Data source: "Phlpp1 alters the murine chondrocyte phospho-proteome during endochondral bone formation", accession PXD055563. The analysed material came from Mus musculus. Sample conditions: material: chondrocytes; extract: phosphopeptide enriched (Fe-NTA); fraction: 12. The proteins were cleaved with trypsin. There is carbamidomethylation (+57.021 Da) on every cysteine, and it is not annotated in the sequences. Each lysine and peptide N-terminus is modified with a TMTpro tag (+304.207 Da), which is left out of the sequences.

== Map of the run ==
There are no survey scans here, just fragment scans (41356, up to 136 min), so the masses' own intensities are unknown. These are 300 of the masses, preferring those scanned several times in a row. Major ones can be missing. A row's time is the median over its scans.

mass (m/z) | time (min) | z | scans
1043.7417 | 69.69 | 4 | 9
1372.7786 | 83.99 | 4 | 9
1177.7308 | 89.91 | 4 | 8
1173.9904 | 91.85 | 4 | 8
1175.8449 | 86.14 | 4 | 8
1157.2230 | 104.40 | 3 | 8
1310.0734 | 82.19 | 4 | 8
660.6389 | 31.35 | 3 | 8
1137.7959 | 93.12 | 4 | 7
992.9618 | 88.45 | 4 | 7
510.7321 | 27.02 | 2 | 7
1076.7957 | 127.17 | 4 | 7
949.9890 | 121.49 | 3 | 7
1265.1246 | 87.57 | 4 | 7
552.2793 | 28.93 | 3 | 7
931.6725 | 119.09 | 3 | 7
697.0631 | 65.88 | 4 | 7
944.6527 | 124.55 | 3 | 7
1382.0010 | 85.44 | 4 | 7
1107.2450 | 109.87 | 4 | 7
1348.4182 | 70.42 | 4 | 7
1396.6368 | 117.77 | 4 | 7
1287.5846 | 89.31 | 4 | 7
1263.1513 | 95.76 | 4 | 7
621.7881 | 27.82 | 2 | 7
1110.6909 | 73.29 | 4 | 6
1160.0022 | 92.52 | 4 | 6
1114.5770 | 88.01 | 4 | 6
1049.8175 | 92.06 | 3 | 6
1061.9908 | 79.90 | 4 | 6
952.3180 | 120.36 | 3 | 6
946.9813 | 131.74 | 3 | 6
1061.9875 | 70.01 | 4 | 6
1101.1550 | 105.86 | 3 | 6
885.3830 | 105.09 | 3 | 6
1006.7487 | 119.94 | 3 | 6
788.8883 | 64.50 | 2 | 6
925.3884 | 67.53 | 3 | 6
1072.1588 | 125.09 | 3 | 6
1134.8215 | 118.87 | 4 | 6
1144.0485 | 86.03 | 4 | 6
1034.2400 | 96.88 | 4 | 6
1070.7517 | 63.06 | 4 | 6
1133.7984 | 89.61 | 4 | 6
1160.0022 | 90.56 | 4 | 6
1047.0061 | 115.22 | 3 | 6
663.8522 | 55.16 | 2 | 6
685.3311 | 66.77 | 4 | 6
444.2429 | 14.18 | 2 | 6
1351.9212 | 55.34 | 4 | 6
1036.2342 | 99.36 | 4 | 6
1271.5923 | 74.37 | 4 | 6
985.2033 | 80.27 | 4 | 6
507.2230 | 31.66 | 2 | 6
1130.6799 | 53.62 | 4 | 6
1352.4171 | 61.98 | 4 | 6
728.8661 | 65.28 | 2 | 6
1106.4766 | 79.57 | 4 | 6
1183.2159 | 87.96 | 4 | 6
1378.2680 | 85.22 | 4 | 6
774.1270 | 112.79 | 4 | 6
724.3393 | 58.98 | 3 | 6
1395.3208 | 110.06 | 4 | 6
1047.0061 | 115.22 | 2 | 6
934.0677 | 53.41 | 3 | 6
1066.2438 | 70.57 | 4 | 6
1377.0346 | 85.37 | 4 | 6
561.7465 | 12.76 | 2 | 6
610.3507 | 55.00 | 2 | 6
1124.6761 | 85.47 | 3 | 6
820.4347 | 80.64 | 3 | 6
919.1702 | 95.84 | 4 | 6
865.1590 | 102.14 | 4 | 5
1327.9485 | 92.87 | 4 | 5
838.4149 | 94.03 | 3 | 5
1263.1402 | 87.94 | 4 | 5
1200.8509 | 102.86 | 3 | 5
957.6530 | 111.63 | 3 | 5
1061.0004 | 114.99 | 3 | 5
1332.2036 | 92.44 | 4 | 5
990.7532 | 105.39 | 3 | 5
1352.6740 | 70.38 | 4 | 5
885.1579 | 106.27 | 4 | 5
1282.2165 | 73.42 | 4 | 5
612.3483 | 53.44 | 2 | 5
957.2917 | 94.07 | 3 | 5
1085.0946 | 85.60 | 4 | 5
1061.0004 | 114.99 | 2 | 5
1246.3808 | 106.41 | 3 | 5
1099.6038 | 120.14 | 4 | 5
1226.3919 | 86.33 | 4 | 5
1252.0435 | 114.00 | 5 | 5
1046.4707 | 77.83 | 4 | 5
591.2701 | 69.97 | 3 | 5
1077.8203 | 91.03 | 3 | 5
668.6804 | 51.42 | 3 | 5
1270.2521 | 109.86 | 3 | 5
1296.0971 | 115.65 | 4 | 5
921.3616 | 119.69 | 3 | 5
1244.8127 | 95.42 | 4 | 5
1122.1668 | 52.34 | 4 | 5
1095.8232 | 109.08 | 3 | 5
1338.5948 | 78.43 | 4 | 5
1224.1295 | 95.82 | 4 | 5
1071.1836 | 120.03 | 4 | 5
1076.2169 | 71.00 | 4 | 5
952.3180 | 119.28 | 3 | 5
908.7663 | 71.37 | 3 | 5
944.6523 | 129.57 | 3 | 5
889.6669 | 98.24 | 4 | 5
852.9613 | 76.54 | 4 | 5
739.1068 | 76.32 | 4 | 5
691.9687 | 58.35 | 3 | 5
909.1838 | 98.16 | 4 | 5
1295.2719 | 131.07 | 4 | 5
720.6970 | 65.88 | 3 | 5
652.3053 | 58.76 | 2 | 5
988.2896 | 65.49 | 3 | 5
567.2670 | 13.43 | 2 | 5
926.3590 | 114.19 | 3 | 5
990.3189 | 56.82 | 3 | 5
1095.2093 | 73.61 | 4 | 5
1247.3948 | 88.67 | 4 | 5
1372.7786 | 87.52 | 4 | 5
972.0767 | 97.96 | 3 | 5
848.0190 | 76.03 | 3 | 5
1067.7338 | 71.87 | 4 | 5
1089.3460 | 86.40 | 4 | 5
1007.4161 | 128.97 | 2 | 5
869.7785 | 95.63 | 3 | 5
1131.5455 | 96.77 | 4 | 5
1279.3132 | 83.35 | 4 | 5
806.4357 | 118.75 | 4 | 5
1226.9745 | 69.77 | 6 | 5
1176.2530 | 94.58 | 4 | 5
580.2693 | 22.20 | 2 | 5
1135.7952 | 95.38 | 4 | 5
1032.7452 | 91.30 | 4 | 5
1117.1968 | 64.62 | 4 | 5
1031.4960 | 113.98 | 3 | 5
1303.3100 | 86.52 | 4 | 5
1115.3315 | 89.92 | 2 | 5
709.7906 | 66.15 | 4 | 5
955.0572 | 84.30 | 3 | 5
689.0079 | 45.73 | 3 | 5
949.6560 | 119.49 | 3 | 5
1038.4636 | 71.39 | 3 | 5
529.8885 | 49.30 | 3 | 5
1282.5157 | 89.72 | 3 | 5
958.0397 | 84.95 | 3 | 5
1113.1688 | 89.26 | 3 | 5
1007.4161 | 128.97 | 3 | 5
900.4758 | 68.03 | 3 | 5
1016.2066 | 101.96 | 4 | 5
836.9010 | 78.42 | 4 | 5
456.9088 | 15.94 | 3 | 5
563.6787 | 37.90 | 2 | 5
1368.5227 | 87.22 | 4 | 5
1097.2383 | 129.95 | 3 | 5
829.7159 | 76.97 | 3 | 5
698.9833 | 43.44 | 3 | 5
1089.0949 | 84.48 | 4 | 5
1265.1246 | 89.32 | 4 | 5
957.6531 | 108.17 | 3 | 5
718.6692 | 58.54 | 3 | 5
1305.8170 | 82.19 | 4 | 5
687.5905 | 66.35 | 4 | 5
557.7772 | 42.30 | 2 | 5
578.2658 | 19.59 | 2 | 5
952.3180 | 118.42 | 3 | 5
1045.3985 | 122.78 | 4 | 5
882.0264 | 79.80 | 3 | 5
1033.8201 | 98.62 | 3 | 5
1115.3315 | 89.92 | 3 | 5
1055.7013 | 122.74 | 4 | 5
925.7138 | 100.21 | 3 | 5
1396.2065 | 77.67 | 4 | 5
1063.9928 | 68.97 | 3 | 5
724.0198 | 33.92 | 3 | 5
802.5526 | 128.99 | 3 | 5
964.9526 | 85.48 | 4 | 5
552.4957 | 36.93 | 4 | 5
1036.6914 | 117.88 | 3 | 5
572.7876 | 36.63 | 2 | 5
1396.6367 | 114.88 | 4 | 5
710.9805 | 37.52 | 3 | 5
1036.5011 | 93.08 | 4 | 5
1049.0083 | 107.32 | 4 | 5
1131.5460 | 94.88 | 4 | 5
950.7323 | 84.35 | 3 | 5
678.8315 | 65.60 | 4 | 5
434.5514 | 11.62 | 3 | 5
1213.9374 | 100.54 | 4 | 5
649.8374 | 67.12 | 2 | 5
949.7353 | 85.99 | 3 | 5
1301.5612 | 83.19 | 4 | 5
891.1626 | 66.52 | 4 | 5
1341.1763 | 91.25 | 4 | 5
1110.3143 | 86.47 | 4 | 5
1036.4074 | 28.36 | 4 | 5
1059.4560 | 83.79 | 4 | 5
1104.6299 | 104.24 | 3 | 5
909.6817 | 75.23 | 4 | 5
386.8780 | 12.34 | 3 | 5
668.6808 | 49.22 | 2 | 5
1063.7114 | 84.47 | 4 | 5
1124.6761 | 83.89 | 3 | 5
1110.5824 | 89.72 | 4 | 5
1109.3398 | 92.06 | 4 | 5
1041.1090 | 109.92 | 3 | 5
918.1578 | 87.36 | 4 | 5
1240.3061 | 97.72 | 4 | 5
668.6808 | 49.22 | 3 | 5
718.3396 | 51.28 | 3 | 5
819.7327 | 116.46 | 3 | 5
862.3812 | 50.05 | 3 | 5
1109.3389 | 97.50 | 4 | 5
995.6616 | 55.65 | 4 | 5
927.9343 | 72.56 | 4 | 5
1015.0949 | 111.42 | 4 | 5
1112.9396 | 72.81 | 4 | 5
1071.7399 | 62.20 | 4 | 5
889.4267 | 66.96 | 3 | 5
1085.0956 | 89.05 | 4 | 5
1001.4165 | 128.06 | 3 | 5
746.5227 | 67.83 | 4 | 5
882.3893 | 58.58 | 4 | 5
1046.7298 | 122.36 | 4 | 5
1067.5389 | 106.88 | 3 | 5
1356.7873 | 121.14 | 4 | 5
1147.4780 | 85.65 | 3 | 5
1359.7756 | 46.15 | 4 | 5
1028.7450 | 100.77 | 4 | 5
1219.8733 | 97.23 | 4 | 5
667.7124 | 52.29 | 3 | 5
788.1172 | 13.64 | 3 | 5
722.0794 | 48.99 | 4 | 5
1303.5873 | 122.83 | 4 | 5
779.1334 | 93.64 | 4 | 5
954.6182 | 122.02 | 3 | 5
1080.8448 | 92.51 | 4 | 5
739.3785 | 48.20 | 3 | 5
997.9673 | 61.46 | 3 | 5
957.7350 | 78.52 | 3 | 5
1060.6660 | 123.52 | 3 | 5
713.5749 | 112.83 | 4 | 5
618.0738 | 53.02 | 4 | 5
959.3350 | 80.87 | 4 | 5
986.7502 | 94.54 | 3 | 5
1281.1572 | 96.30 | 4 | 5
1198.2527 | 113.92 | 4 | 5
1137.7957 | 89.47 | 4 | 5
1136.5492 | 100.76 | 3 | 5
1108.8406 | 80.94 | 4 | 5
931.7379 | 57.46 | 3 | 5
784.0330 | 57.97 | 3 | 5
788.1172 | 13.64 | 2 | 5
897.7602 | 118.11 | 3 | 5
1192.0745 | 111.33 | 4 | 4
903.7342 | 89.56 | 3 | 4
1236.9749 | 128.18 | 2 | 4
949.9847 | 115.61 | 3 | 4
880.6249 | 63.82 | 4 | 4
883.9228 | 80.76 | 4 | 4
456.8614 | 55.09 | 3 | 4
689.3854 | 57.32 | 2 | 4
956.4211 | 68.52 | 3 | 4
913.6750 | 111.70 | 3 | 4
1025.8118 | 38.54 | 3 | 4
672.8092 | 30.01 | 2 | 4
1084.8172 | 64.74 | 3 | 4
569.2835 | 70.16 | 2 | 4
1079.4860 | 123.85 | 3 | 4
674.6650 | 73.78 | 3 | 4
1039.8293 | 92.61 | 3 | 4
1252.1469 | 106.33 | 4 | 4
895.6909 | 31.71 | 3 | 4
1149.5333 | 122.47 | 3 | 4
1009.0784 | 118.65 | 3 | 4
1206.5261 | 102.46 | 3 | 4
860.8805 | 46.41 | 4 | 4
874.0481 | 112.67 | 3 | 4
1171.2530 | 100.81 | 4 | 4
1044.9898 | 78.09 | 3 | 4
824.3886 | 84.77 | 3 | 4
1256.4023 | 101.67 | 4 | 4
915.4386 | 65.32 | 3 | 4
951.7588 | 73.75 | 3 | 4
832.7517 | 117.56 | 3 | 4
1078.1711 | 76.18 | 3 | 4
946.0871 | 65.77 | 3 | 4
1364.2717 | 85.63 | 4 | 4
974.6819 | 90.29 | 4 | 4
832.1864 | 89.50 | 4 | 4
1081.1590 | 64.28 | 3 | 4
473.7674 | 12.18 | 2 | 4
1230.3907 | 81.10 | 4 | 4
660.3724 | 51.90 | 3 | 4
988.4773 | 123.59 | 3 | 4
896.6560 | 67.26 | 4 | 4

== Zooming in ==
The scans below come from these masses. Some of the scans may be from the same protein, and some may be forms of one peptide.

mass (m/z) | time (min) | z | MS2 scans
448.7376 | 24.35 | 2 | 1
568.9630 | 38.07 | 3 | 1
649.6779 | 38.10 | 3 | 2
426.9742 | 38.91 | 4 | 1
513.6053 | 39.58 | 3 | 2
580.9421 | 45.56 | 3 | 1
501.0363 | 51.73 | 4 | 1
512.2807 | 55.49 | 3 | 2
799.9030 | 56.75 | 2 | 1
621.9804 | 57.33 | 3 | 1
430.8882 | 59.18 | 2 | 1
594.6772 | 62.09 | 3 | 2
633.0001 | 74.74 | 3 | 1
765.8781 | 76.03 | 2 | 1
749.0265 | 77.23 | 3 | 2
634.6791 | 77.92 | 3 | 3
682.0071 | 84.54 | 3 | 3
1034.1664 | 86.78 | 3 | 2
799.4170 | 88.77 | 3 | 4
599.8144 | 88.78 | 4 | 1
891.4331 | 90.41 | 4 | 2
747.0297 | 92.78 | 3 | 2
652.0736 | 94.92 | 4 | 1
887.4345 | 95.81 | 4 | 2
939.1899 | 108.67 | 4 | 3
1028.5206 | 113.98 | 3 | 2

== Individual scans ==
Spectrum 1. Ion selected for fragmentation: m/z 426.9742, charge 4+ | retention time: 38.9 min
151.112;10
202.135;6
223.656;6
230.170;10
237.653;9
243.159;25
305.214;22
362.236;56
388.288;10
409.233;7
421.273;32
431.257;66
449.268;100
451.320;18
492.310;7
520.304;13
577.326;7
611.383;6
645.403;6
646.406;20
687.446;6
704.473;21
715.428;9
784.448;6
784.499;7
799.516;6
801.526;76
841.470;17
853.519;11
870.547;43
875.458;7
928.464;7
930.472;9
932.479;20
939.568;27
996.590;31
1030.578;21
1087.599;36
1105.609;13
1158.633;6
Peak annotations: b2+ at 449.268; y4+ at 801.526; b2-H2O+ at 431.257; b1+ at 362.236; y5-H3PO4+ at 870.547; y7-H3PO4+ at 1087.599; a2+ at 421.273; cleaved tag at 305.214; y3+ at 704.473; y6-H3PO4+ at 1030.578; y1+ at 451.320; b3+ at 520.304; y4-NH3+ at 784.499; a3+ at 492.310; b4+ at 577.326; y8-H3PO4+ at 1158.633; y3-NH3+ at 687.446
Candidates:
* GSAGCS(+79.97)PPRK, probability 99%
From: Polymerase (RNA) I polypeptide D (Polr1d, Q9D1M1)

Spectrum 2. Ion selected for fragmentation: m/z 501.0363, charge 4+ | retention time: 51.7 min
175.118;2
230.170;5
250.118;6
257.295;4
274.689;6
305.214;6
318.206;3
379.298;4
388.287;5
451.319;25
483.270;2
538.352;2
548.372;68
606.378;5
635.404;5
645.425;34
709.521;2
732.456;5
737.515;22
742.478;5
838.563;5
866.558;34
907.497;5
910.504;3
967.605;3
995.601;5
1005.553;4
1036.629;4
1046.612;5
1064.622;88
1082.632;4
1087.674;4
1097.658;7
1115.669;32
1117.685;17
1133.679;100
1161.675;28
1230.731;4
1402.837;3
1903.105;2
Peak annotations: b4-H3PO4+ at 1064.622; y2+ at 548.372; b2+ at 866.558; y3+ at 645.425; b5-H3PO4+ at 1161.675; y1+ at 451.319; b1+ at 737.515; cleaved tag at 305.214; y2++ at 274.689; y4+ at 742.478; b3+ at 995.601; a2+ at 838.563; a3+ at 967.605; a1+ at 709.521
Candidates:
* KEES(+79.97)PPPPK, probability 99%
From: RNA binding motif protein 6 (Rbm6, S4R1W5)

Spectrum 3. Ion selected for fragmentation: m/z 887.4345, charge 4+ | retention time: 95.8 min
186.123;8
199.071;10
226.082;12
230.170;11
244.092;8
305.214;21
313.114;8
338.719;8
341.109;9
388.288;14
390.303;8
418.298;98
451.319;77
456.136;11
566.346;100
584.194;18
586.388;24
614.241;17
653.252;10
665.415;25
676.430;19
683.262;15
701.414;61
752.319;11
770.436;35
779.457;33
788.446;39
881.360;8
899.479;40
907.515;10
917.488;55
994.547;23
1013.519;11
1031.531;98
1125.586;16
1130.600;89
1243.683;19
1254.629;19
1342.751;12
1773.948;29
Peak annotations: y2+ at 566.346; b1+ at 418.298; b7+ at 1031.531; b8+ at 1130.600; y1+ at 451.319; b4+ at 701.414; b6+ at 917.488; b6-H2O+ at 899.479; b5+ at 788.446; b5-H2O+ at 770.436; y4+ at 779.457; y3+ at 665.415; b3+ at 586.388; y6+ at 994.547; cleaved tag at 305.214; y8+ at 1254.629; b9+ at 1243.683; internal-PADSEN at 614.241; y7+ at 1125.586; internal-EN-H2O at 226.082; b10+ at 1342.751; b7-H2O+ at 1013.519; y5+ at 907.515; a1+ at 390.303; internal-EN at 244.092
Candidates:
* LPADSENVLVT(+79.97)PSQDDQVEMSQNVDK, probability 70%
* LPADSENVLVTPS(+79.97)QDDQVEMSQNVDK, probability 25%
From: TP53-binding protein 1 (Tp53bp1, P70399)

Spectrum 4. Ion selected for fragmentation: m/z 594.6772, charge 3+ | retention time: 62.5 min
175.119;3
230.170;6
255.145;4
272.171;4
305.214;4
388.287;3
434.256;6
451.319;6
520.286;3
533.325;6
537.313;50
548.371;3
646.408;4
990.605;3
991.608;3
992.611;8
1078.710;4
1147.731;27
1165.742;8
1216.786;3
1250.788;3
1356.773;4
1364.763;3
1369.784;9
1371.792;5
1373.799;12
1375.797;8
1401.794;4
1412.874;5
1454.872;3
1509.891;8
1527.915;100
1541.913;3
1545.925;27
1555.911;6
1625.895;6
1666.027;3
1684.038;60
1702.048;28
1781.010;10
Peak annotations: y5+ at 537.313; b5-H3PO4+ at 1147.731; b2+ at 533.325; b1+ at 434.256; b8-H3PO4+ at 1412.874; y2+ at 272.171; y2-NH3+ at 255.145; cleaved tag at 305.214; b4+ at 1078.710; b3+ at 646.408; y9-H3PO4+ at 1250.788; y5-NH3+ at 520.286; y1+ at 175.119
Candidates:
* EVIKS(+79.97)PPAPR, probability 99%
From: SAM and SH3 domain-containing protein 1 (Sash1, P59808)

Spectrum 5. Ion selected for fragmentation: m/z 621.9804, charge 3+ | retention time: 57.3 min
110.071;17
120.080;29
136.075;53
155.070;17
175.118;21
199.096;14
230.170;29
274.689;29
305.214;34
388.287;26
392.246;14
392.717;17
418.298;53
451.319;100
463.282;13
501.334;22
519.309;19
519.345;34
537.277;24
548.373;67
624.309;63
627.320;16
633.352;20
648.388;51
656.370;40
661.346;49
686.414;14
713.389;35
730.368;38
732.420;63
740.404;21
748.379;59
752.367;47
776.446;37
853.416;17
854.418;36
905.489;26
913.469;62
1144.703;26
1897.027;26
Peak annotations: y1+ at 451.319; y2+ at 548.373; y4-H3PO4+ at 732.420; y8-H3PO4++ at 624.309; b1+ at 418.298; b3+ at 648.388; b4+ at 776.446; b2+ at 519.345; cleaved tag at 305.214; y2++ at 274.689; b5+ at 905.489; b2-H2O+ at 501.334
Candidates:
* ITEQEEDS(+79.97)PK, probability 98%
From: DBF4-type zinc finger-containing protein 2 homolog (Zdbf2, Q5SS00)

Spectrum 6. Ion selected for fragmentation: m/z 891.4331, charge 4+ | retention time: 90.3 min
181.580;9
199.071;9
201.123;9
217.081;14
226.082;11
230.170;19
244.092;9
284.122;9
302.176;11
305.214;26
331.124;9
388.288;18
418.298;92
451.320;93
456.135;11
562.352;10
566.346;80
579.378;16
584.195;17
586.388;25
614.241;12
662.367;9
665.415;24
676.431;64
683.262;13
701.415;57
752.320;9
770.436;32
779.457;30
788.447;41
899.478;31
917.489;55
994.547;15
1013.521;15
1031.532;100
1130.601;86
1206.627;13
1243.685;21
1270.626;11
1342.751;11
Peak annotations: b7+ at 1031.532; y1+ at 451.320; b1+ at 418.298; b8+ at 1130.601; y2+ at 566.346; b4+ at 701.415; b6+ at 917.489; b5+ at 788.447; b5-H2O+ at 770.436; b6-H2O+ at 899.478; y4+ at 779.457; cleaved tag at 305.214; b3+ at 586.388; y3+ at 665.415; b9+ at 1243.685; y6+ at 994.547; b7-H2O+ at 1013.521; internal-SE at 217.081; y8-CH4SO+ at 1206.627; internal-PADSEN at 614.241; internal-EN-H2O at 226.082; b10+ at 1342.751; y8+ at 1270.626; internal-SE-H2O at 199.071; internal-EN at 244.092; internal-SEN at 331.124; internal-PAD at 284.122
Candidates:
* LPADSENVLVT(+79.97)PSQDDQVEM(+15.99)SQNVDK, probability 70%
* LPADSENVLVTPS(+79.97)QDDQVEM(+15.99)SQNVDK, probability 25%
From: TP53-binding protein 1 (Tp53bp1, P70399)

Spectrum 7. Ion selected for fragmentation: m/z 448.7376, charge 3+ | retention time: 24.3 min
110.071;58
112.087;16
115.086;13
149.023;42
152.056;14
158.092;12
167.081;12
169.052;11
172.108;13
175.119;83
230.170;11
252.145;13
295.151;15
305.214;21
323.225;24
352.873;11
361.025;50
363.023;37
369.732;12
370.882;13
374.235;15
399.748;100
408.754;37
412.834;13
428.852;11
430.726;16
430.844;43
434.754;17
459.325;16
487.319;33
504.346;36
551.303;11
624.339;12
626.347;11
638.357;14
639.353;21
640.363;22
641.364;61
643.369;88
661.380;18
Peak annotations: none
Candidates: none found

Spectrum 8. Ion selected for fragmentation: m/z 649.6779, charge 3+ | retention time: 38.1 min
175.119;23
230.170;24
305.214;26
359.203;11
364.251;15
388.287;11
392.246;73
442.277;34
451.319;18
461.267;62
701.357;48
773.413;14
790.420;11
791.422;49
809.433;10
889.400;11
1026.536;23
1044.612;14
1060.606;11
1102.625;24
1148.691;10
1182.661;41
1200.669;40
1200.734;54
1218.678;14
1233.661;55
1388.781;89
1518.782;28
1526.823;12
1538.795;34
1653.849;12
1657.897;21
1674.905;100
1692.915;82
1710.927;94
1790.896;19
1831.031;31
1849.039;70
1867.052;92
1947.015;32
Peak annotations: y11+ at 1388.781; b1+ at 392.246; b2-H3PO4+ at 461.267; y7+ at 701.357; p+ at 1947.015; cleaved tag at 305.214; y1+ at 175.119; a1+ at 364.251; y3+ at 359.203; b6-H3PO4+ at 1148.691
Candidates:
* SS(+79.97)PASKPGSTPSR, probability 80%
* other, probability 20%
From: Microtubule-associated protein RP/EB family member 2 (Mapre2, Q8R001), if the peptide is right

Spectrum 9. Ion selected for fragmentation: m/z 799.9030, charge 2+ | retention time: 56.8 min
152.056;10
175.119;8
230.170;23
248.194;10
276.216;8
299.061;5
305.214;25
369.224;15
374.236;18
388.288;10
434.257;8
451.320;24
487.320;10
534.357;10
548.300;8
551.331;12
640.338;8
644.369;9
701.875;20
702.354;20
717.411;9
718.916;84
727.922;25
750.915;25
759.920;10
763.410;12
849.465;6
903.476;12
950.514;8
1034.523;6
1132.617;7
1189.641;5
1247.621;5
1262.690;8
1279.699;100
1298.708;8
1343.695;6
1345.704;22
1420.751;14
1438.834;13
Peak annotations: cleaved tag at 305.214; p-H3PO4++ at 750.915; y1+ at 451.320; b6-H3PO4+ at 903.476; y2-CH4SO+ at 534.357; b2-H3PO4+ at 487.320; b4-H3PO4+ at 717.411; y6-CH4SO+ at 950.514; y5-CH4SO+ at 849.465
Candidates:
* S(+79.97)LTEGEM(+15.99)K, probability 90%
From: SAM and SH3 domain-containing protein 1 (Sash1, P59808)

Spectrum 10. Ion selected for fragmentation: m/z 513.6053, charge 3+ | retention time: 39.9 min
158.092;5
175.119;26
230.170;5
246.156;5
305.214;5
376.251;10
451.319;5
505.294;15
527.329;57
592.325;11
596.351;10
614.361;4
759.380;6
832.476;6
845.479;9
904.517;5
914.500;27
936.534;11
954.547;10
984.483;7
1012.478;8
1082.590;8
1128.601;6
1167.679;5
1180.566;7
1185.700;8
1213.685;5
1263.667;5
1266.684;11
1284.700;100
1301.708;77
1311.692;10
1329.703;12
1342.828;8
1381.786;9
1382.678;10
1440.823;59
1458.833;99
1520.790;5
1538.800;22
Peak annotations: y5+ at 527.329; b6-H3PO4+ at 914.500; y1+ at 175.119; p+ at 1538.800; b2+ at 505.294; y9-H3PO4+ at 936.534; b3+ at 592.325; y6-H3PO4+ at 596.351; b1+ at 376.251; b5+ at 845.479; b8-H3PO4+ at 1082.590; b6+ at 1012.478; b8+ at 1180.566; a6+ at 984.483; cleaved tag at 305.214; y1-NH3+ at 158.092; y2+ at 246.156
Candidates:
* AESPRS(+79.97)PALAR, probability 98%
From: Kinesin-like protein KIF18B (Kif18b, Q6PFD6)

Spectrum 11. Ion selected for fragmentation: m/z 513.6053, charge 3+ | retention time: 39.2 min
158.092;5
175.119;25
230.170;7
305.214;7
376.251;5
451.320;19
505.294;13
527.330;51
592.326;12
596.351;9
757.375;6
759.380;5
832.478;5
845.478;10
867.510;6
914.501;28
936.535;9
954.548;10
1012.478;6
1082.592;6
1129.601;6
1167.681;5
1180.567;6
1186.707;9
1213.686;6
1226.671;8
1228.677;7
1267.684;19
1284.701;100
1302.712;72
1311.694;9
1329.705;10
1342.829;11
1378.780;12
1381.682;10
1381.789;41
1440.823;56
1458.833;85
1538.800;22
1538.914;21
The same precursor as scan 10. Shared peaks include that scan's b1+, b2+, b3+, b5+, b6+, b8+, y1+ and y5+.
Peak annotations: y5+ at 527.330; b6-H3PO4+ at 914.501; y1+ at 175.119; p+ at 1538.800; b2+ at 505.294; b3+ at 592.326; b5+ at 845.478; y9-H3PO4+ at 936.535; y6-H3PO4+ at 596.351; cleaved tag at 305.214; b6+ at 1012.478; b8-H3PO4+ at 1082.592; b8+ at 1180.567; b1+ at 376.251; y1-NH3+ at 158.092
Candidates:
* AESPRS(+79.97)PALAR, probability 99%
From: Kinesin-like protein KIF18B (Kif18b, Q6PFD6)

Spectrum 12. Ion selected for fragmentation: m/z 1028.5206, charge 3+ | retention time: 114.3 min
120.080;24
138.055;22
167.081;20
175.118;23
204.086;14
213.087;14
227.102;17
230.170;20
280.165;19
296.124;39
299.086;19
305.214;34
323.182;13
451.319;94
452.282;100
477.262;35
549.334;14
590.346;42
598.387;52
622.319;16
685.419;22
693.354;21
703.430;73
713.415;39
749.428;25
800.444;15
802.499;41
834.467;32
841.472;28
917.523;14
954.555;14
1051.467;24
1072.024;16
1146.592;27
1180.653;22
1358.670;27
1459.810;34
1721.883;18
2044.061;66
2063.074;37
Peak annotations: none
Candidates: unidentified

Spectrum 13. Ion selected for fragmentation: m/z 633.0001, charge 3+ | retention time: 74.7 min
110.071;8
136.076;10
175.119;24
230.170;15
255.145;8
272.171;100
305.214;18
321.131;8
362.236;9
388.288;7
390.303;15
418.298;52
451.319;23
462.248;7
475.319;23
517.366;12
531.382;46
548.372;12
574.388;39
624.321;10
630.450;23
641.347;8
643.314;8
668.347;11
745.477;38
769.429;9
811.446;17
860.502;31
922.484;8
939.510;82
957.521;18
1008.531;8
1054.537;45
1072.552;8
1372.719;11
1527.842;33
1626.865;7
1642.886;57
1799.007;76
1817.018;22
Peak annotations: y2+ at 272.171; y9-H3PO4+ at 939.510; b1+ at 418.298; b2+ at 531.382; y10-H3PO4+ at 1054.537; b4+ at 745.477; b12-H3PO4+ at 1527.842; b5+ at 860.502; y1+ at 175.119; b3+ at 630.450; cleaved tag at 305.214; y8-H3PO4+ at 811.446; a1+ at 390.303; y2-NH3+ at 255.145; y6-H3PO4+ at 641.347
Candidates:
* LLVDN(+0.98)QGLS(+79.97)GRSPR, probability 90%
From: SAM and SH3 domain-containing protein 1 (Sash1, P59808)

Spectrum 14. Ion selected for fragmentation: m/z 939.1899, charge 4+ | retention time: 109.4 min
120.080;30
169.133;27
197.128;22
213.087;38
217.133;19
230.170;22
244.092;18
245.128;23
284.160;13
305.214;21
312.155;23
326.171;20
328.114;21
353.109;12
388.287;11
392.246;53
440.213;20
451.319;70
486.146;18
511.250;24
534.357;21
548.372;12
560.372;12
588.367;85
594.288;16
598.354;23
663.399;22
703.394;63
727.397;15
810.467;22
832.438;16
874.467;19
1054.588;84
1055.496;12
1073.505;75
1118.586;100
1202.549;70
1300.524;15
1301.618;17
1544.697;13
Peak annotations: y6+ at 1118.586; b3+ at 588.367; y6-CH4SO+ at 1054.588; b8-H3PO4+ at 1073.505; b9-H3PO4+ at 1202.549; y1+ at 451.319; b4+ at 703.394; b1+ at 392.246; internal-DP at 213.087; F immonium at 120.080; internal-PV-CO at 169.133; internal-PVENA at 511.250; y2+ at 598.354; internal-PVD at 312.155; internal-PF at 245.128; y3-CH4SO+ at 663.399; internal-PV at 197.128; y4-CH4SO+ at 810.467; internal-DPD at 328.114; y2-CH4SO+ at 534.357; cleaved tag at 305.214; internal-PVE at 326.171; internal-VQDP at 440.213; internal-PF-CO at 217.133; y4+ at 874.467; internal-QD at 244.092; b10-H3PO4+ at 1301.618; b5+ at 832.438; b9+ at 1300.524; y3+ at 727.397; b12-H3PO4+ at 1544.697; a3+ at 560.372
Candidates:
* SPVDES(+79.97)GDEVQDPDVPVENATAPFFEM(+15.99)K, probability 90%
From: Palladin (Palld, Q9ET54)

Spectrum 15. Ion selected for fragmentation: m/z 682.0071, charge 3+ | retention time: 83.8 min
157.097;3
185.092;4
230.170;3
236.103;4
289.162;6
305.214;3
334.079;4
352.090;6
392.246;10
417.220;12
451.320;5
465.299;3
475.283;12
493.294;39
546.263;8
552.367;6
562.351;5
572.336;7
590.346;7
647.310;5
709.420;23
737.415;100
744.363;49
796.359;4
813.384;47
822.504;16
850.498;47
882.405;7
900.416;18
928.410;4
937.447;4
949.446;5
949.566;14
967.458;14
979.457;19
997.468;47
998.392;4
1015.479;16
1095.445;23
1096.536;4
Peak annotations: b4+ at 737.415; y7+ at 744.363; y8-H3PO4+ at 813.384; b5+ at 850.498; y10-H3PO4+ at 997.468; b2+ at 493.294; a4+ at 709.420; y10+ at 1095.445; y9-H3PO4+ at 900.416; a5+ at 822.504; b6+ at 949.566; y4+ at 417.220; b2-H2O+ at 475.283; b1+ at 392.246; y5+ at 546.263; b3+ at 590.346; b3-H2O+ at 572.336; internal-PSS(+79.97) at 352.090; y3+ at 289.162; a3+ at 562.351; y6+ at 647.310; internal-PS at 185.092; internal-PSS(+79.97)-H2O at 334.079; y9+ at 998.392; y11-H3PO4+ at 1096.536; cleaved tag at 305.214; a2+ at 465.299; internal-PS-CO at 157.097
Candidates:
* STPFIVPSS(+79.97)PTEQGGR, probability 98%
From: TP53-binding protein 1 (Tp53bp1, P70399)

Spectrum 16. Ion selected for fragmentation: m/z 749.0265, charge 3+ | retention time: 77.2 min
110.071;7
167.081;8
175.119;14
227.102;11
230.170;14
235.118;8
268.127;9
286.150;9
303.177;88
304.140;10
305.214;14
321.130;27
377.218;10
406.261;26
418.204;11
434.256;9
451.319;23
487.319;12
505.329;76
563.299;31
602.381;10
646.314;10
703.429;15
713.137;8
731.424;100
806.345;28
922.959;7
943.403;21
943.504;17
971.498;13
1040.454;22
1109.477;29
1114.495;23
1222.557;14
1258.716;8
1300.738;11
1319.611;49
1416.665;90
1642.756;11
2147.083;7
Peak annotations: b4+ at 731.424; y12-H3PO4+ at 1416.665; y2+ at 303.177; b2+ at 505.329; y11-H3PO4+ at 1319.611; y9-H3PO4+ at 1109.477; y6+ at 806.345; b1+ at 406.261; y8+ at 1040.454; y7+ at 943.403; a4+ at 703.429; cleaved tag at 305.214; y1+ at 175.119; y10-H3PO4+ at 1222.557; b2-H2O+ at 487.319; y3+ at 418.204; internal-PE at 227.102; y14-H3PO4+ at 1642.756; y5+ at 646.314; b3+ at 602.381; y2-NH3+ at 286.150; internal-PH at 235.118; H immonium at 110.071; b14-H3PO4++ at 922.959
Candidates:
* TVPEPPLS(+79.97)PHCLDDQR, probability 99%
From: Kinesin-like protein KIF18B (Kif18b, Q6PFD6)

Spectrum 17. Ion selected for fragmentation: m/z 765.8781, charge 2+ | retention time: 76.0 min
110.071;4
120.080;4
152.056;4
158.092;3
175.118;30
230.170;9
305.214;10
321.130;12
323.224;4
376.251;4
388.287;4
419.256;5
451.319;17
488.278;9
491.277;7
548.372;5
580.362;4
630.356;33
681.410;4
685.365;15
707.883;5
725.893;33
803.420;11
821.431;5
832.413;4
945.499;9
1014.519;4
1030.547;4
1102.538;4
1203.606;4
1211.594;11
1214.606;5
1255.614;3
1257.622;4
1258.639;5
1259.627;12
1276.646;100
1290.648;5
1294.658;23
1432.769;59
Peak annotations: y5+ at 630.356; y1+ at 175.118; b5-H3PO4+ at 803.420; cleaved tag at 305.214; y8+ at 945.499; b2-H3PO4+ at 488.278; b1+ at 419.256; y9-H3PO4+ at 1014.519; y7+ at 832.413; b7-H3PO4+ at 1030.547; y1-NH3+ at 158.092
Candidates:
* NS(+79.97)LSDLNIDR, probability 99%
From: Rho GTPase-activating protein 35 (Arhgap35, Q91YM2)

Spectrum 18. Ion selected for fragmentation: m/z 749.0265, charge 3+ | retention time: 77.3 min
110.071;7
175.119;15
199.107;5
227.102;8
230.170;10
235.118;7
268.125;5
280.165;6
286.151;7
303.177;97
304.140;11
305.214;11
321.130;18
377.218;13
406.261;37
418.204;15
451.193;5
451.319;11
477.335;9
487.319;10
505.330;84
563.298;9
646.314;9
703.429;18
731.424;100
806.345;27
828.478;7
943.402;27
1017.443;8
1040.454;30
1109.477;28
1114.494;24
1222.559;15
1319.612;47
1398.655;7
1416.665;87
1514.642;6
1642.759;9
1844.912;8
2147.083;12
Same precursor as scan 16 and at about the same time. Shared peaks include that scan's b4+, y1+, y2+, y3+, y5+, y6+, y7+ and y8+.
Peak annotations: b4+ at 731.424; y2+ at 303.177; y12-H3PO4+ at 1416.665; b2+ at 505.330; y11-H3PO4+ at 1319.612; b1+ at 406.261; y8+ at 1040.454; y9-H3PO4+ at 1109.477; y7+ at 943.402; y6+ at 806.345; a4+ at 703.429; y10-H3PO4+ at 1222.559; y3+ at 418.204; y1+ at 175.119; cleaved tag at 305.214; b2-H2O+ at 487.319; a2+ at 477.335; y5+ at 646.314; y14-H3PO4+ at 1642.759; b14-H3PO4+ at 1844.912; internal-PE at 227.102; b5+ at 828.478; y2-NH3+ at 286.151; internal-PH at 235.118; H immonium at 110.071; y12+ at 1514.642; internal-PE-CO at 199.107
Candidates:
* TVPEPPLS(+79.97)PHCLDDQR, probability 99%
From: Kinesin-like protein KIF18B (Kif18b, Q6PFD6)

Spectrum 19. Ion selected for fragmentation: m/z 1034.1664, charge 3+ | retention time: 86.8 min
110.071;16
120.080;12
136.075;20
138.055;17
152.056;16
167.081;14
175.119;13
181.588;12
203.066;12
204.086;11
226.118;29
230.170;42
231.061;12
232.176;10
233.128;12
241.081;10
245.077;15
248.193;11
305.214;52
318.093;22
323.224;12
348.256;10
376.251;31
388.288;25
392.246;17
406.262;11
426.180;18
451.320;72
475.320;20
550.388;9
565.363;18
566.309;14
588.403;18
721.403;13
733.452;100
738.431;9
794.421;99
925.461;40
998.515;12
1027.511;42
Peak annotations: y4+ at 733.452; b5+ at 794.421; y1+ at 451.320; cleaved tag at 305.214; b6+ at 925.461; internal-PQ at 226.118; Y immonium at 136.075; y2+ at 565.363; b1+ at 392.246; b3+ at 566.309
Candidates:
* SSSLDMT(+79.97)PYSTPQMSPATTPANK, probability 35%
* SSSLDMTPYSTPQMSPATT(+79.97)PANK, probability 20%
* SSSLDMTPYSTPQMS(+79.97)PATTPANK, probability 15%
* SSSLDMTPY(+79.97)STPQMSPATTPANK, probability 5%
* other, probability 25%
From: GTPase-activating protein and VPS9 domain-containing protein 1 (Gapvd1, Q6PAR5), if the peptide is right

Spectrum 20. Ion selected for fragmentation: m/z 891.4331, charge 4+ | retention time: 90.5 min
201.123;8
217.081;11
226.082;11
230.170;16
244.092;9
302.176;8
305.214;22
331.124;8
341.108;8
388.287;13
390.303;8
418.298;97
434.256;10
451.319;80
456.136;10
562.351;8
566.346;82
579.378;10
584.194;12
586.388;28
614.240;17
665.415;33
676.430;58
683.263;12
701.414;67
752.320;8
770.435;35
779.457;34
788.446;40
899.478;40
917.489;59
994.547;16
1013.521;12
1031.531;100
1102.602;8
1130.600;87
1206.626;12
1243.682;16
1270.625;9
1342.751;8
Peak annotations: b7+ at 1031.531; b1+ at 418.298; b8+ at 1130.600; y2+ at 566.346; y1+ at 451.319; b4+ at 701.414; b6+ at 917.489; b6-H2O+ at 899.478; b5+ at 788.446; b5-H2O+ at 770.435; y4+ at 779.457; y3+ at 665.415; b3+ at 586.388; cleaved tag at 305.214; internal-PADSEN at 614.240; b9+ at 1243.682; y6+ at 994.547; b7-H2O+ at 1013.521; y8-CH4SO+ at 1206.626; internal-EN-H2O at 226.082; internal-SE at 217.081; y8+ at 1270.625; internal-EN at 244.092; a1+ at 390.303; internal-SEN at 331.124; b10+ at 1342.751; a8+ at 1102.602
Candidates:
* LPADSENVLVT(+79.97)PSQDDQVEM(+15.99)SQNVDK, probability 70%
* LPADSENVLVTPS(+79.97)QDDQVEM(+15.99)SQNVDK, probability 25%
From: TP53-binding protein 1 (Tp53bp1, P70399)

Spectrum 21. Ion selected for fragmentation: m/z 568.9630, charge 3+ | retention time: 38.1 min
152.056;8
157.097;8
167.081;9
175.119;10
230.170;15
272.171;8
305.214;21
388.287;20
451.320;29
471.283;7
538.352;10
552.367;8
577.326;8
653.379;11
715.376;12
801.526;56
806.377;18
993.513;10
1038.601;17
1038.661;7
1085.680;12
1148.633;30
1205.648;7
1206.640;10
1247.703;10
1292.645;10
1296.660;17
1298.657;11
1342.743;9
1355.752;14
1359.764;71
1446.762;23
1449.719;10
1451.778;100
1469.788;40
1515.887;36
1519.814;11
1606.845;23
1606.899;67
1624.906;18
The same neutral mass as scan 1, in a different charge state. The peaks in common include scan 1's b4+, y1+ and y4+.
Peak annotations: y4+ at 801.526; y1+ at 451.320; cleaved tag at 305.214; b6-H3PO4+ at 806.377; b4+ at 577.326
Candidates:
* GSAGCS(+79.97)PPRK, probability 90%
From: Polymerase (RNA) I polypeptide D (Polr1d, Q9D1M1)

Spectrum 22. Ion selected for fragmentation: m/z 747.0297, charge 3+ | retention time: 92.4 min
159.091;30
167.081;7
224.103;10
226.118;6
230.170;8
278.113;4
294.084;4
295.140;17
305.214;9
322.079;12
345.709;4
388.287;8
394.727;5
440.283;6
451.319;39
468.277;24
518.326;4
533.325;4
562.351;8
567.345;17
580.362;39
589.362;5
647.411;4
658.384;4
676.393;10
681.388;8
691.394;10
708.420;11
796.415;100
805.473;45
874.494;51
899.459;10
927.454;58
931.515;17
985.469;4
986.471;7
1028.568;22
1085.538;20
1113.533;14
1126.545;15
Peak annotations: b4+ at 796.415; b5+ at 927.454; y5-H3PO4+ at 874.494; y4+ at 805.473; y2+ at 580.362; y1+ at 451.319; W immonium at 159.091; b1+ at 468.277; y7-H3PO4+ at 1028.568; a6+ at 1085.538; y6-H3PO4+ at 931.515; b2+ at 567.345; y7+ at 1126.545; b6+ at 1113.533; internal-PGS(+79.97) at 322.079; y3+ at 708.420; a5+ at 899.459; y3-NH3+ at 691.394; cleaved tag at 305.214; b3+ at 681.388; y2-H2O+ at 562.351; a1+ at 440.283; internal-PQ at 226.118; y4-NH3++ at 394.727; y3-H2O++ at 345.709
Candidates:
* YVNDMWPGS(+79.97)PQEK, probability 99%
From: Arginine/serine-rich protein 1 (Rsrp1, Q3UC65)

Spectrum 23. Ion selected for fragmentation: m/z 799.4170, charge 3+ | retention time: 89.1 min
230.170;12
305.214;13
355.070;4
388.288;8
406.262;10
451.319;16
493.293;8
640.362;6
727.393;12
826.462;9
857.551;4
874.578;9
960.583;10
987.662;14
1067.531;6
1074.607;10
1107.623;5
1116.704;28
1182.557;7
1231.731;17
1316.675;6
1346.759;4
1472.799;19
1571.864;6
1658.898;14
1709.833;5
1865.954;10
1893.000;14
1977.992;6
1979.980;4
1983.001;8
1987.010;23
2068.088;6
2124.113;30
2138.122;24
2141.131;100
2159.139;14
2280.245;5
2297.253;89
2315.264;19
Peak annotations: y7+ at 1116.704; y11-H3PO4+ at 1472.799; y8+ at 1231.731; y1+ at 451.319; y13-H3PO4+ at 1658.898; y6+ at 987.662; y15-H3PO4+ at 1893.000; cleaved tag at 305.214; b4+ at 727.393; b1+ at 406.262; y5+ at 874.578; b5+ at 826.462; b2+ at 493.293; b9-H3PO4+ at 1182.557; b8-H3PO4+ at 1067.531; y12-H3PO4+ at 1571.864; b3+ at 640.362; y5-NH3+ at 857.551; y9+ at 1346.759
Candidates:
* TSFSVGS(+79.97)DDELGPIRK, probability 99%
From: Rho GTPase-activating protein 35 (Arhgap35, Q91YM2)

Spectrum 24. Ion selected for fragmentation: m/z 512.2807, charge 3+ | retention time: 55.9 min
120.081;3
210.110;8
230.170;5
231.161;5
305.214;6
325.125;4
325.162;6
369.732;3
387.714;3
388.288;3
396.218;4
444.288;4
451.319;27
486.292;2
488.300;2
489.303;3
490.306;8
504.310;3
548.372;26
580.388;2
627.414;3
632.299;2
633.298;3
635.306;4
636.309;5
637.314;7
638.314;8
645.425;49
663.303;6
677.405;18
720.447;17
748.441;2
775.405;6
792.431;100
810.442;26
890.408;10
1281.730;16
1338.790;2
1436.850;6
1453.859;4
Peak annotations: b4-H3PO4+ at 792.431; y3+ at 645.425; y1+ at 451.319; y2+ at 548.372; b3-H3PO4+ at 677.405; b4+ at 890.408; cleaved tag at 305.214; b1++ at 231.161; y3-H2O+ at 627.414; F immonium at 120.081; a2+ at 580.388
Candidates:
* RFS(+79.97)DPPK, probability 99%
From: SAM and SH3 domain-containing protein 1 (Sash1, P59808)

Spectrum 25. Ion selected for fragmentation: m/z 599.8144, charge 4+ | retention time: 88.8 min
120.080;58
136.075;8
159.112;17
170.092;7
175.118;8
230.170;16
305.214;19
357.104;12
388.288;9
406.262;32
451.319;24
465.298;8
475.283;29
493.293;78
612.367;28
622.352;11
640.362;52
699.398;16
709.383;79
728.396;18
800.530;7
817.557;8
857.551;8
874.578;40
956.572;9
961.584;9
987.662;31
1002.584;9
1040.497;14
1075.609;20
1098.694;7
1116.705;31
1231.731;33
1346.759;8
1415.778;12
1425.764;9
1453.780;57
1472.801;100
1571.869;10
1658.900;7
The same neutral mass as scan 23, at another charge and at about the same time. Shared peaks include scan 23's b2+, b3+, y1+, y5+, y6+, y7+, y8+ and y9+.
Peak annotations: y11-H3PO4+ at 1472.801; b4-H2O+ at 709.383; b2+ at 493.293; F immonium at 120.080; b3+ at 640.362; y5+ at 874.578; y8+ at 1231.731; b1+ at 406.262; y6+ at 987.662; y7+ at 1116.705; b2-H2O+ at 475.283; a3+ at 612.367; y1+ at 451.319; cleaved tag at 305.214; y10-H3PO4+ at 1415.778; b3-H2O+ at 622.352; y12-H3PO4+ at 1571.869; a2+ at 465.298; y5-NH3+ at 857.551; y9+ at 1346.759; y4+ at 817.557; y4-NH3+ at 800.530; y13-H3PO4+ at 1658.900; y7-H2O+ at 1098.694
Candidates:
* TSFSVGS(+79.97)DDELGPIRK, probability 70%
* TSFS(+79.97)VGSDDELGPIRK, probability 25%
From: Rho GTPase-activating protein 35 (Arhgap35, Q91YM2)

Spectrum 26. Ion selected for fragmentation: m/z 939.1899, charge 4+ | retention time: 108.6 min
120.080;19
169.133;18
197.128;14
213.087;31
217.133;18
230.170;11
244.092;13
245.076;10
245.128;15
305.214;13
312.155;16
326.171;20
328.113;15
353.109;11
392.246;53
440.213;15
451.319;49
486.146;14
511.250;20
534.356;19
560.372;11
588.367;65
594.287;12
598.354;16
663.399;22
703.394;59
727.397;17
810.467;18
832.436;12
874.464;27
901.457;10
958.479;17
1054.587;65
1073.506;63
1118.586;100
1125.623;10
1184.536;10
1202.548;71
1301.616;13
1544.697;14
Same precursor as scan 14. Recurring here: scan 14's b3+, b4+, b5+, y1+, y2+, y3+, y4+ and y6+.
Peak annotations: y6+ at 1118.586; b9-H3PO4+ at 1202.548; y6-CH4SO+ at 1054.587; b3+ at 588.367; b8-H3PO4+ at 1073.506; b4+ at 703.394; b1+ at 392.246; y1+ at 451.319; internal-DP at 213.087; y4+ at 874.464; y3-CH4SO+ at 663.399; internal-PVENA at 511.250; internal-PVE at 326.171; F immonium at 120.080; y2-CH4SO+ at 534.356; y4-CH4SO+ at 810.467; internal-PF-CO at 217.133; internal-PV-CO at 169.133; y3+ at 727.397; b7-H3PO4+ at 958.479; y2+ at 598.354; internal-PVD at 312.155; internal-DPD at 328.113; internal-VQDP at 440.213; internal-PF at 245.128; internal-PV at 197.128; b12-H3PO4+ at 1544.697; b10-H3PO4+ at 1301.616; cleaved tag at 305.214; internal-QD at 244.092; b5+ at 832.436; a3+ at 560.372; y7-CH4SO+ at 1125.623; b6-H3PO4+ at 901.457; internal-DE at 245.076
Candidates:
* SPVDES(+79.97)GDEVQDPDVPVENATAPFFEM(+15.99)K, probability 99%
From: Palladin (Palld, Q9ET54)

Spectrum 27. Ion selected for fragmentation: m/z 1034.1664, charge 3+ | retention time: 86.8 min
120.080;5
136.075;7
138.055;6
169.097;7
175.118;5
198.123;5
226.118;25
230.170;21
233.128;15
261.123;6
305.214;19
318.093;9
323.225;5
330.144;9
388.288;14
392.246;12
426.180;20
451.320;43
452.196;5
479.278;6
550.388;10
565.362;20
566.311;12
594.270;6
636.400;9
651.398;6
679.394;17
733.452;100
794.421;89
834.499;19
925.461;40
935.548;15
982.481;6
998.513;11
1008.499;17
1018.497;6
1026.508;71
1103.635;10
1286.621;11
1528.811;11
Peak annotations: y4+ at 733.452; b5+ at 794.421; b7+ at 1026.508; y1+ at 451.320; b6+ at 925.461; internal-PQ at 226.118; y2+ at 565.362; y5+ at 834.499; cleaved tag at 305.214; b7-H2O+ at 1008.499; b4+ at 679.394; internal-PY-CO at 233.128; y6+ at 935.548; b3+ at 566.311; b1+ at 392.246; a7+ at 998.513; y12-H3PO4+ at 1528.811; b9+ at 1286.621; y8+ at 1103.635; y3+ at 636.400; Y immonium at 136.075; internal-PA at 169.097; internal-PY at 261.123; a4+ at 651.398; b2+ at 479.278; internal-PQ-CO at 198.123
Candidates:
* SSSLDMTPYSTPQMS(+79.97)PATTPANK, probability 80%
* SSSLDMTPYST(+79.97)PQMSPATTPANK, probability 10%
From: GTPase-activating protein and VPS9 domain-containing protein 1 (Gapvd1, Q6PAR5)

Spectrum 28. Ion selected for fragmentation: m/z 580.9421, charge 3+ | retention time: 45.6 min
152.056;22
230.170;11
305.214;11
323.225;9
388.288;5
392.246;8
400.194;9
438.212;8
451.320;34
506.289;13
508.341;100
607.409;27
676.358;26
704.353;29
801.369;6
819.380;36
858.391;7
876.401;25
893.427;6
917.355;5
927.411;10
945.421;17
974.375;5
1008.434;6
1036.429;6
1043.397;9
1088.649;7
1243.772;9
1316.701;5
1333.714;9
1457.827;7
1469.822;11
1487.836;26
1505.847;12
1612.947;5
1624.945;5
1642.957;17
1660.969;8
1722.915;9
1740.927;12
Peak annotations: y2+ at 508.341; b5-H3PO4+ at 819.380; y1+ at 451.320; b4-H3PO4+ at 704.353; y3+ at 607.409; b6-H3PO4+ at 876.401; b2+ at 506.289; cleaved tag at 305.214; b1+ at 392.246; b7-H3PO4+ at 1036.429; b6+ at 974.375; b5+ at 917.355
Candidates:
* SNS(+79.97)EDGCVGK, probability 99%
From: SAM and SH3 domain-containing protein 1 (Sash1, P59808)

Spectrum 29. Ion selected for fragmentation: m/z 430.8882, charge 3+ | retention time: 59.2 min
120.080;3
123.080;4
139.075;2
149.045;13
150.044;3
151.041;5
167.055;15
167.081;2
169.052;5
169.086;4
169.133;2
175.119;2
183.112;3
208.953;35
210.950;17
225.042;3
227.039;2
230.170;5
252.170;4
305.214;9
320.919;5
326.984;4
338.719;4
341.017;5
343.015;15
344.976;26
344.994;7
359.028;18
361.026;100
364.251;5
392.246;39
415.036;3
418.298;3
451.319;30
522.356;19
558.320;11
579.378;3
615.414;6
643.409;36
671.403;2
Peak annotations: none
Candidates: no confident match

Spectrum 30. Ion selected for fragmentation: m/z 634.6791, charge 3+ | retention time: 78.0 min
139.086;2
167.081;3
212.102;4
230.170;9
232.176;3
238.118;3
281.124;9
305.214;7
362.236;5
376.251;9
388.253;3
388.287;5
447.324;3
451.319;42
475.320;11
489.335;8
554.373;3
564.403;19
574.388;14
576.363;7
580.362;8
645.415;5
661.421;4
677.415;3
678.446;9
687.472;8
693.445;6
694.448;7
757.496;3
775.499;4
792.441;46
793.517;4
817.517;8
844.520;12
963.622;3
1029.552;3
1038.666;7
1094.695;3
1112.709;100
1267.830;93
Peak annotations: b5+ at 792.441; y1+ at 451.319; y2+ at 564.403; y5-H3PO4+ at 844.520; y3+ at 678.446; b1+ at 376.251; b2+ at 489.335; cleaved tag at 305.214; b3+ at 576.363; y4+ at 775.499; y3-NH3+ at 661.421; b4+ at 677.415; b8-H3PO4+ at 1029.552; y4++ at 388.253
Candidates:
* ALSTDPAS(+79.97)PNLK, probability 99%
From: Talin-1 (Tln1, P26039)

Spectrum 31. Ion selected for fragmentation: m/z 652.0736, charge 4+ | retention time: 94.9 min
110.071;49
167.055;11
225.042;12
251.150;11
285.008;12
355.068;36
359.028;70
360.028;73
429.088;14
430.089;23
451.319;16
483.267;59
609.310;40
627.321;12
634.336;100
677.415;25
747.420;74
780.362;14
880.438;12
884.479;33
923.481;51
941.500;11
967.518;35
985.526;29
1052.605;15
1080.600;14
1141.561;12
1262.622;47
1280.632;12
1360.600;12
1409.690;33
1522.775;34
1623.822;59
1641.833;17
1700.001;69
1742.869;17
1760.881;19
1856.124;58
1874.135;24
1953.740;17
Peak annotations: b3+ at 634.336; b4+ at 747.420; y5+ at 483.267; y16-H3PO4+ at 1623.822; H immonium at 110.071; y13-H3PO4+ at 1262.622; y7-H3PO4+ at 609.310; b6-H2O+ at 967.518; y15-H3PO4+ at 1522.775; y14-H3PO4+ at 1409.690; b5+ at 884.479; b6+ at 985.526; y17-H3PO4+ at 1760.881; b7-H2O+ at 1080.600; y13+ at 1360.600; y9-H3PO4+ at 880.438; internal-LH at 251.150
Candidates:
* VDDLHTLFPVADRN(+0.98)GS(+79.97)PGGPR, probability 90%
From: StAR-related lipid transfer protein 13 (Stard13, Q923Q2)

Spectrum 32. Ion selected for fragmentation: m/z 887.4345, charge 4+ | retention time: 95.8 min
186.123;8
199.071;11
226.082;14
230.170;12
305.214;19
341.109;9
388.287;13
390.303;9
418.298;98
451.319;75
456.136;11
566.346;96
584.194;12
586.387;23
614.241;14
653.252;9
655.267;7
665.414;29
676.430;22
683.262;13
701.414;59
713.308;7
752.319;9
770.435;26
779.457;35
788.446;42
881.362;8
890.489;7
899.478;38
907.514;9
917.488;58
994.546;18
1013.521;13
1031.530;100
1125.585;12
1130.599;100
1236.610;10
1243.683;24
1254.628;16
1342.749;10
Peak annotations: b8+ at 1130.599; b7+ at 1031.530; b1+ at 418.298; y2+ at 566.346; y1+ at 451.319; b4+ at 701.414; b6+ at 917.488; b5+ at 788.446; b6-H2O+ at 899.478; y4+ at 779.457; y3+ at 665.414; b5-H2O+ at 770.435; b9+ at 1243.683; b3+ at 586.387; cleaved tag at 305.214; y6+ at 994.546; y8+ at 1254.628; internal-PADSEN at 614.241; b7-H2O+ at 1013.521; y7+ at 1125.585; y8-H2O+ at 1236.610; b10+ at 1342.749; y5+ at 907.514; a1+ at 390.303; y5-NH3+ at 890.489
Candidates:
* LPADSENVLVT(+79.97)PSQDDQVEMSQNVDK, probability 70%
* LPADSENVLVTPS(+79.97)QDDQVEMSQNVDK, probability 25%
From: TP53-binding protein 1 (Tp53bp1, P70399)

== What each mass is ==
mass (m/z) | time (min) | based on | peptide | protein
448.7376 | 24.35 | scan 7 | unknown | -
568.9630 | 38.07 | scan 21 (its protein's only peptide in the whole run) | GSAGCS(+79.97)PPRK | Polr1d (rests on one peptide)
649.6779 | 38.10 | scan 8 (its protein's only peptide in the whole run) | SS(+79.97)PASKPGSTPSR (uncertain) | Mapre2, if the peptide is right (rests on one peptide)
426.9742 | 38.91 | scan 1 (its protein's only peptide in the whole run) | GSAGCS(+79.97)PPRK | Polr1d (rests on one peptide)
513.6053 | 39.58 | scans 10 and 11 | AESPRS(+79.97)PALAR | Kif18b
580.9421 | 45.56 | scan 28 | SNS(+79.97)EDGCVGK | Sash1
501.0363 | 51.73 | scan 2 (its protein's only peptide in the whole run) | KEES(+79.97)PPPPK | Rbm6 (rests on one peptide)
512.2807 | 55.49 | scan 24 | RFS(+79.97)DPPK | Sash1
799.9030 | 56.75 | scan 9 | S(+79.97)LTEGEM(+15.99)K | Sash1
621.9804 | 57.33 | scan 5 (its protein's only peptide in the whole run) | ITEQEEDS(+79.97)PK | Zdbf2 (rests on one peptide)
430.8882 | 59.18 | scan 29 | unknown | -
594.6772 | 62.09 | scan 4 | EVIKS(+79.97)PPAPR | Sash1
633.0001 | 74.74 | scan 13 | LLVDN(+0.98)QGLS(+79.97)GRSPR | Sash1
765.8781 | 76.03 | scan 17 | NS(+79.97)LSDLNIDR | Arhgap35
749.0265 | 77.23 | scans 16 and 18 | TVPEPPLS(+79.97)PHCLDDQR | Kif18b
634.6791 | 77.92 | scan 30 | ALSTDPAS(+79.97)PNLK | Tln1
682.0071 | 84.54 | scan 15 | STPFIVPSS(+79.97)PTEQGGR | Tp53bp1
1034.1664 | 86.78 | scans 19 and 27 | SSSLDMTPYSTPQMS(+79.97)PATTPANK (site uncertain) | Gapvd1
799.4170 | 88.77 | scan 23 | TSFSVGS(+79.97)DDELGPIRK | Arhgap35
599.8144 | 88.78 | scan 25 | TSFSVGS(+79.97)DDELGPIRK (site uncertain) | Arhgap35
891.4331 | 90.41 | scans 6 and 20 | LPADSENVLVT(+79.97)PSQDDQVEM(+15.99)SQNVDK (site uncertain) | Tp53bp1
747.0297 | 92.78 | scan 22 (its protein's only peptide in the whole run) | YVNDMWPGS(+79.97)PQEK | Rsrp1 (rests on one peptide)
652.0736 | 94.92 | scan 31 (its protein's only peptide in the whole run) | VDDLHTLFPVADRN(+0.98)GS(+79.97)PGGPR | Stard13 (rests on one peptide)
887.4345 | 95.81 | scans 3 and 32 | LPADSENVLVT(+79.97)PSQDDQVEMSQNVDK (site uncertain) | Tp53bp1
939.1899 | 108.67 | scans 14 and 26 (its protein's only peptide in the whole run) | SPVDES(+79.97)GDEVQDPDVPVENATAPFFEM(+15.99)K | Palld (rests on one peptide)
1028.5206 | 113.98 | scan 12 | unknown | -

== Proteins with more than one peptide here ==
- Scans 3, 6, 15, 20 and 32: 2 peptides of TP53-binding protein 1 (Tp53bp1, P70399). These scans cover residues 374-389 and 559-584 of its 1969 residues.
- Scans 4, 9, 13, 24 and 28: 5 peptides of SAM and SH3 domain-containing protein 1 (Sash1, P59808). These scans cover residues 128-137, 380-387, 431-440, 703-716 and 890-896 of its 1230 residues.
- Scans 10, 11, 16 and 18: 2 peptides of Kinesin-like protein KIF18B (Kif18b, Q6PFD6). These scans cover residues 556-566 and 807-822 of its 834 residues.
- Scans 17, 23 and 25: 2 peptides of Rho GTPase-activating protein 35 (Arhgap35, Q91YM2). These scans cover residues 588-597 and 1173-1188 of its 1499 residues.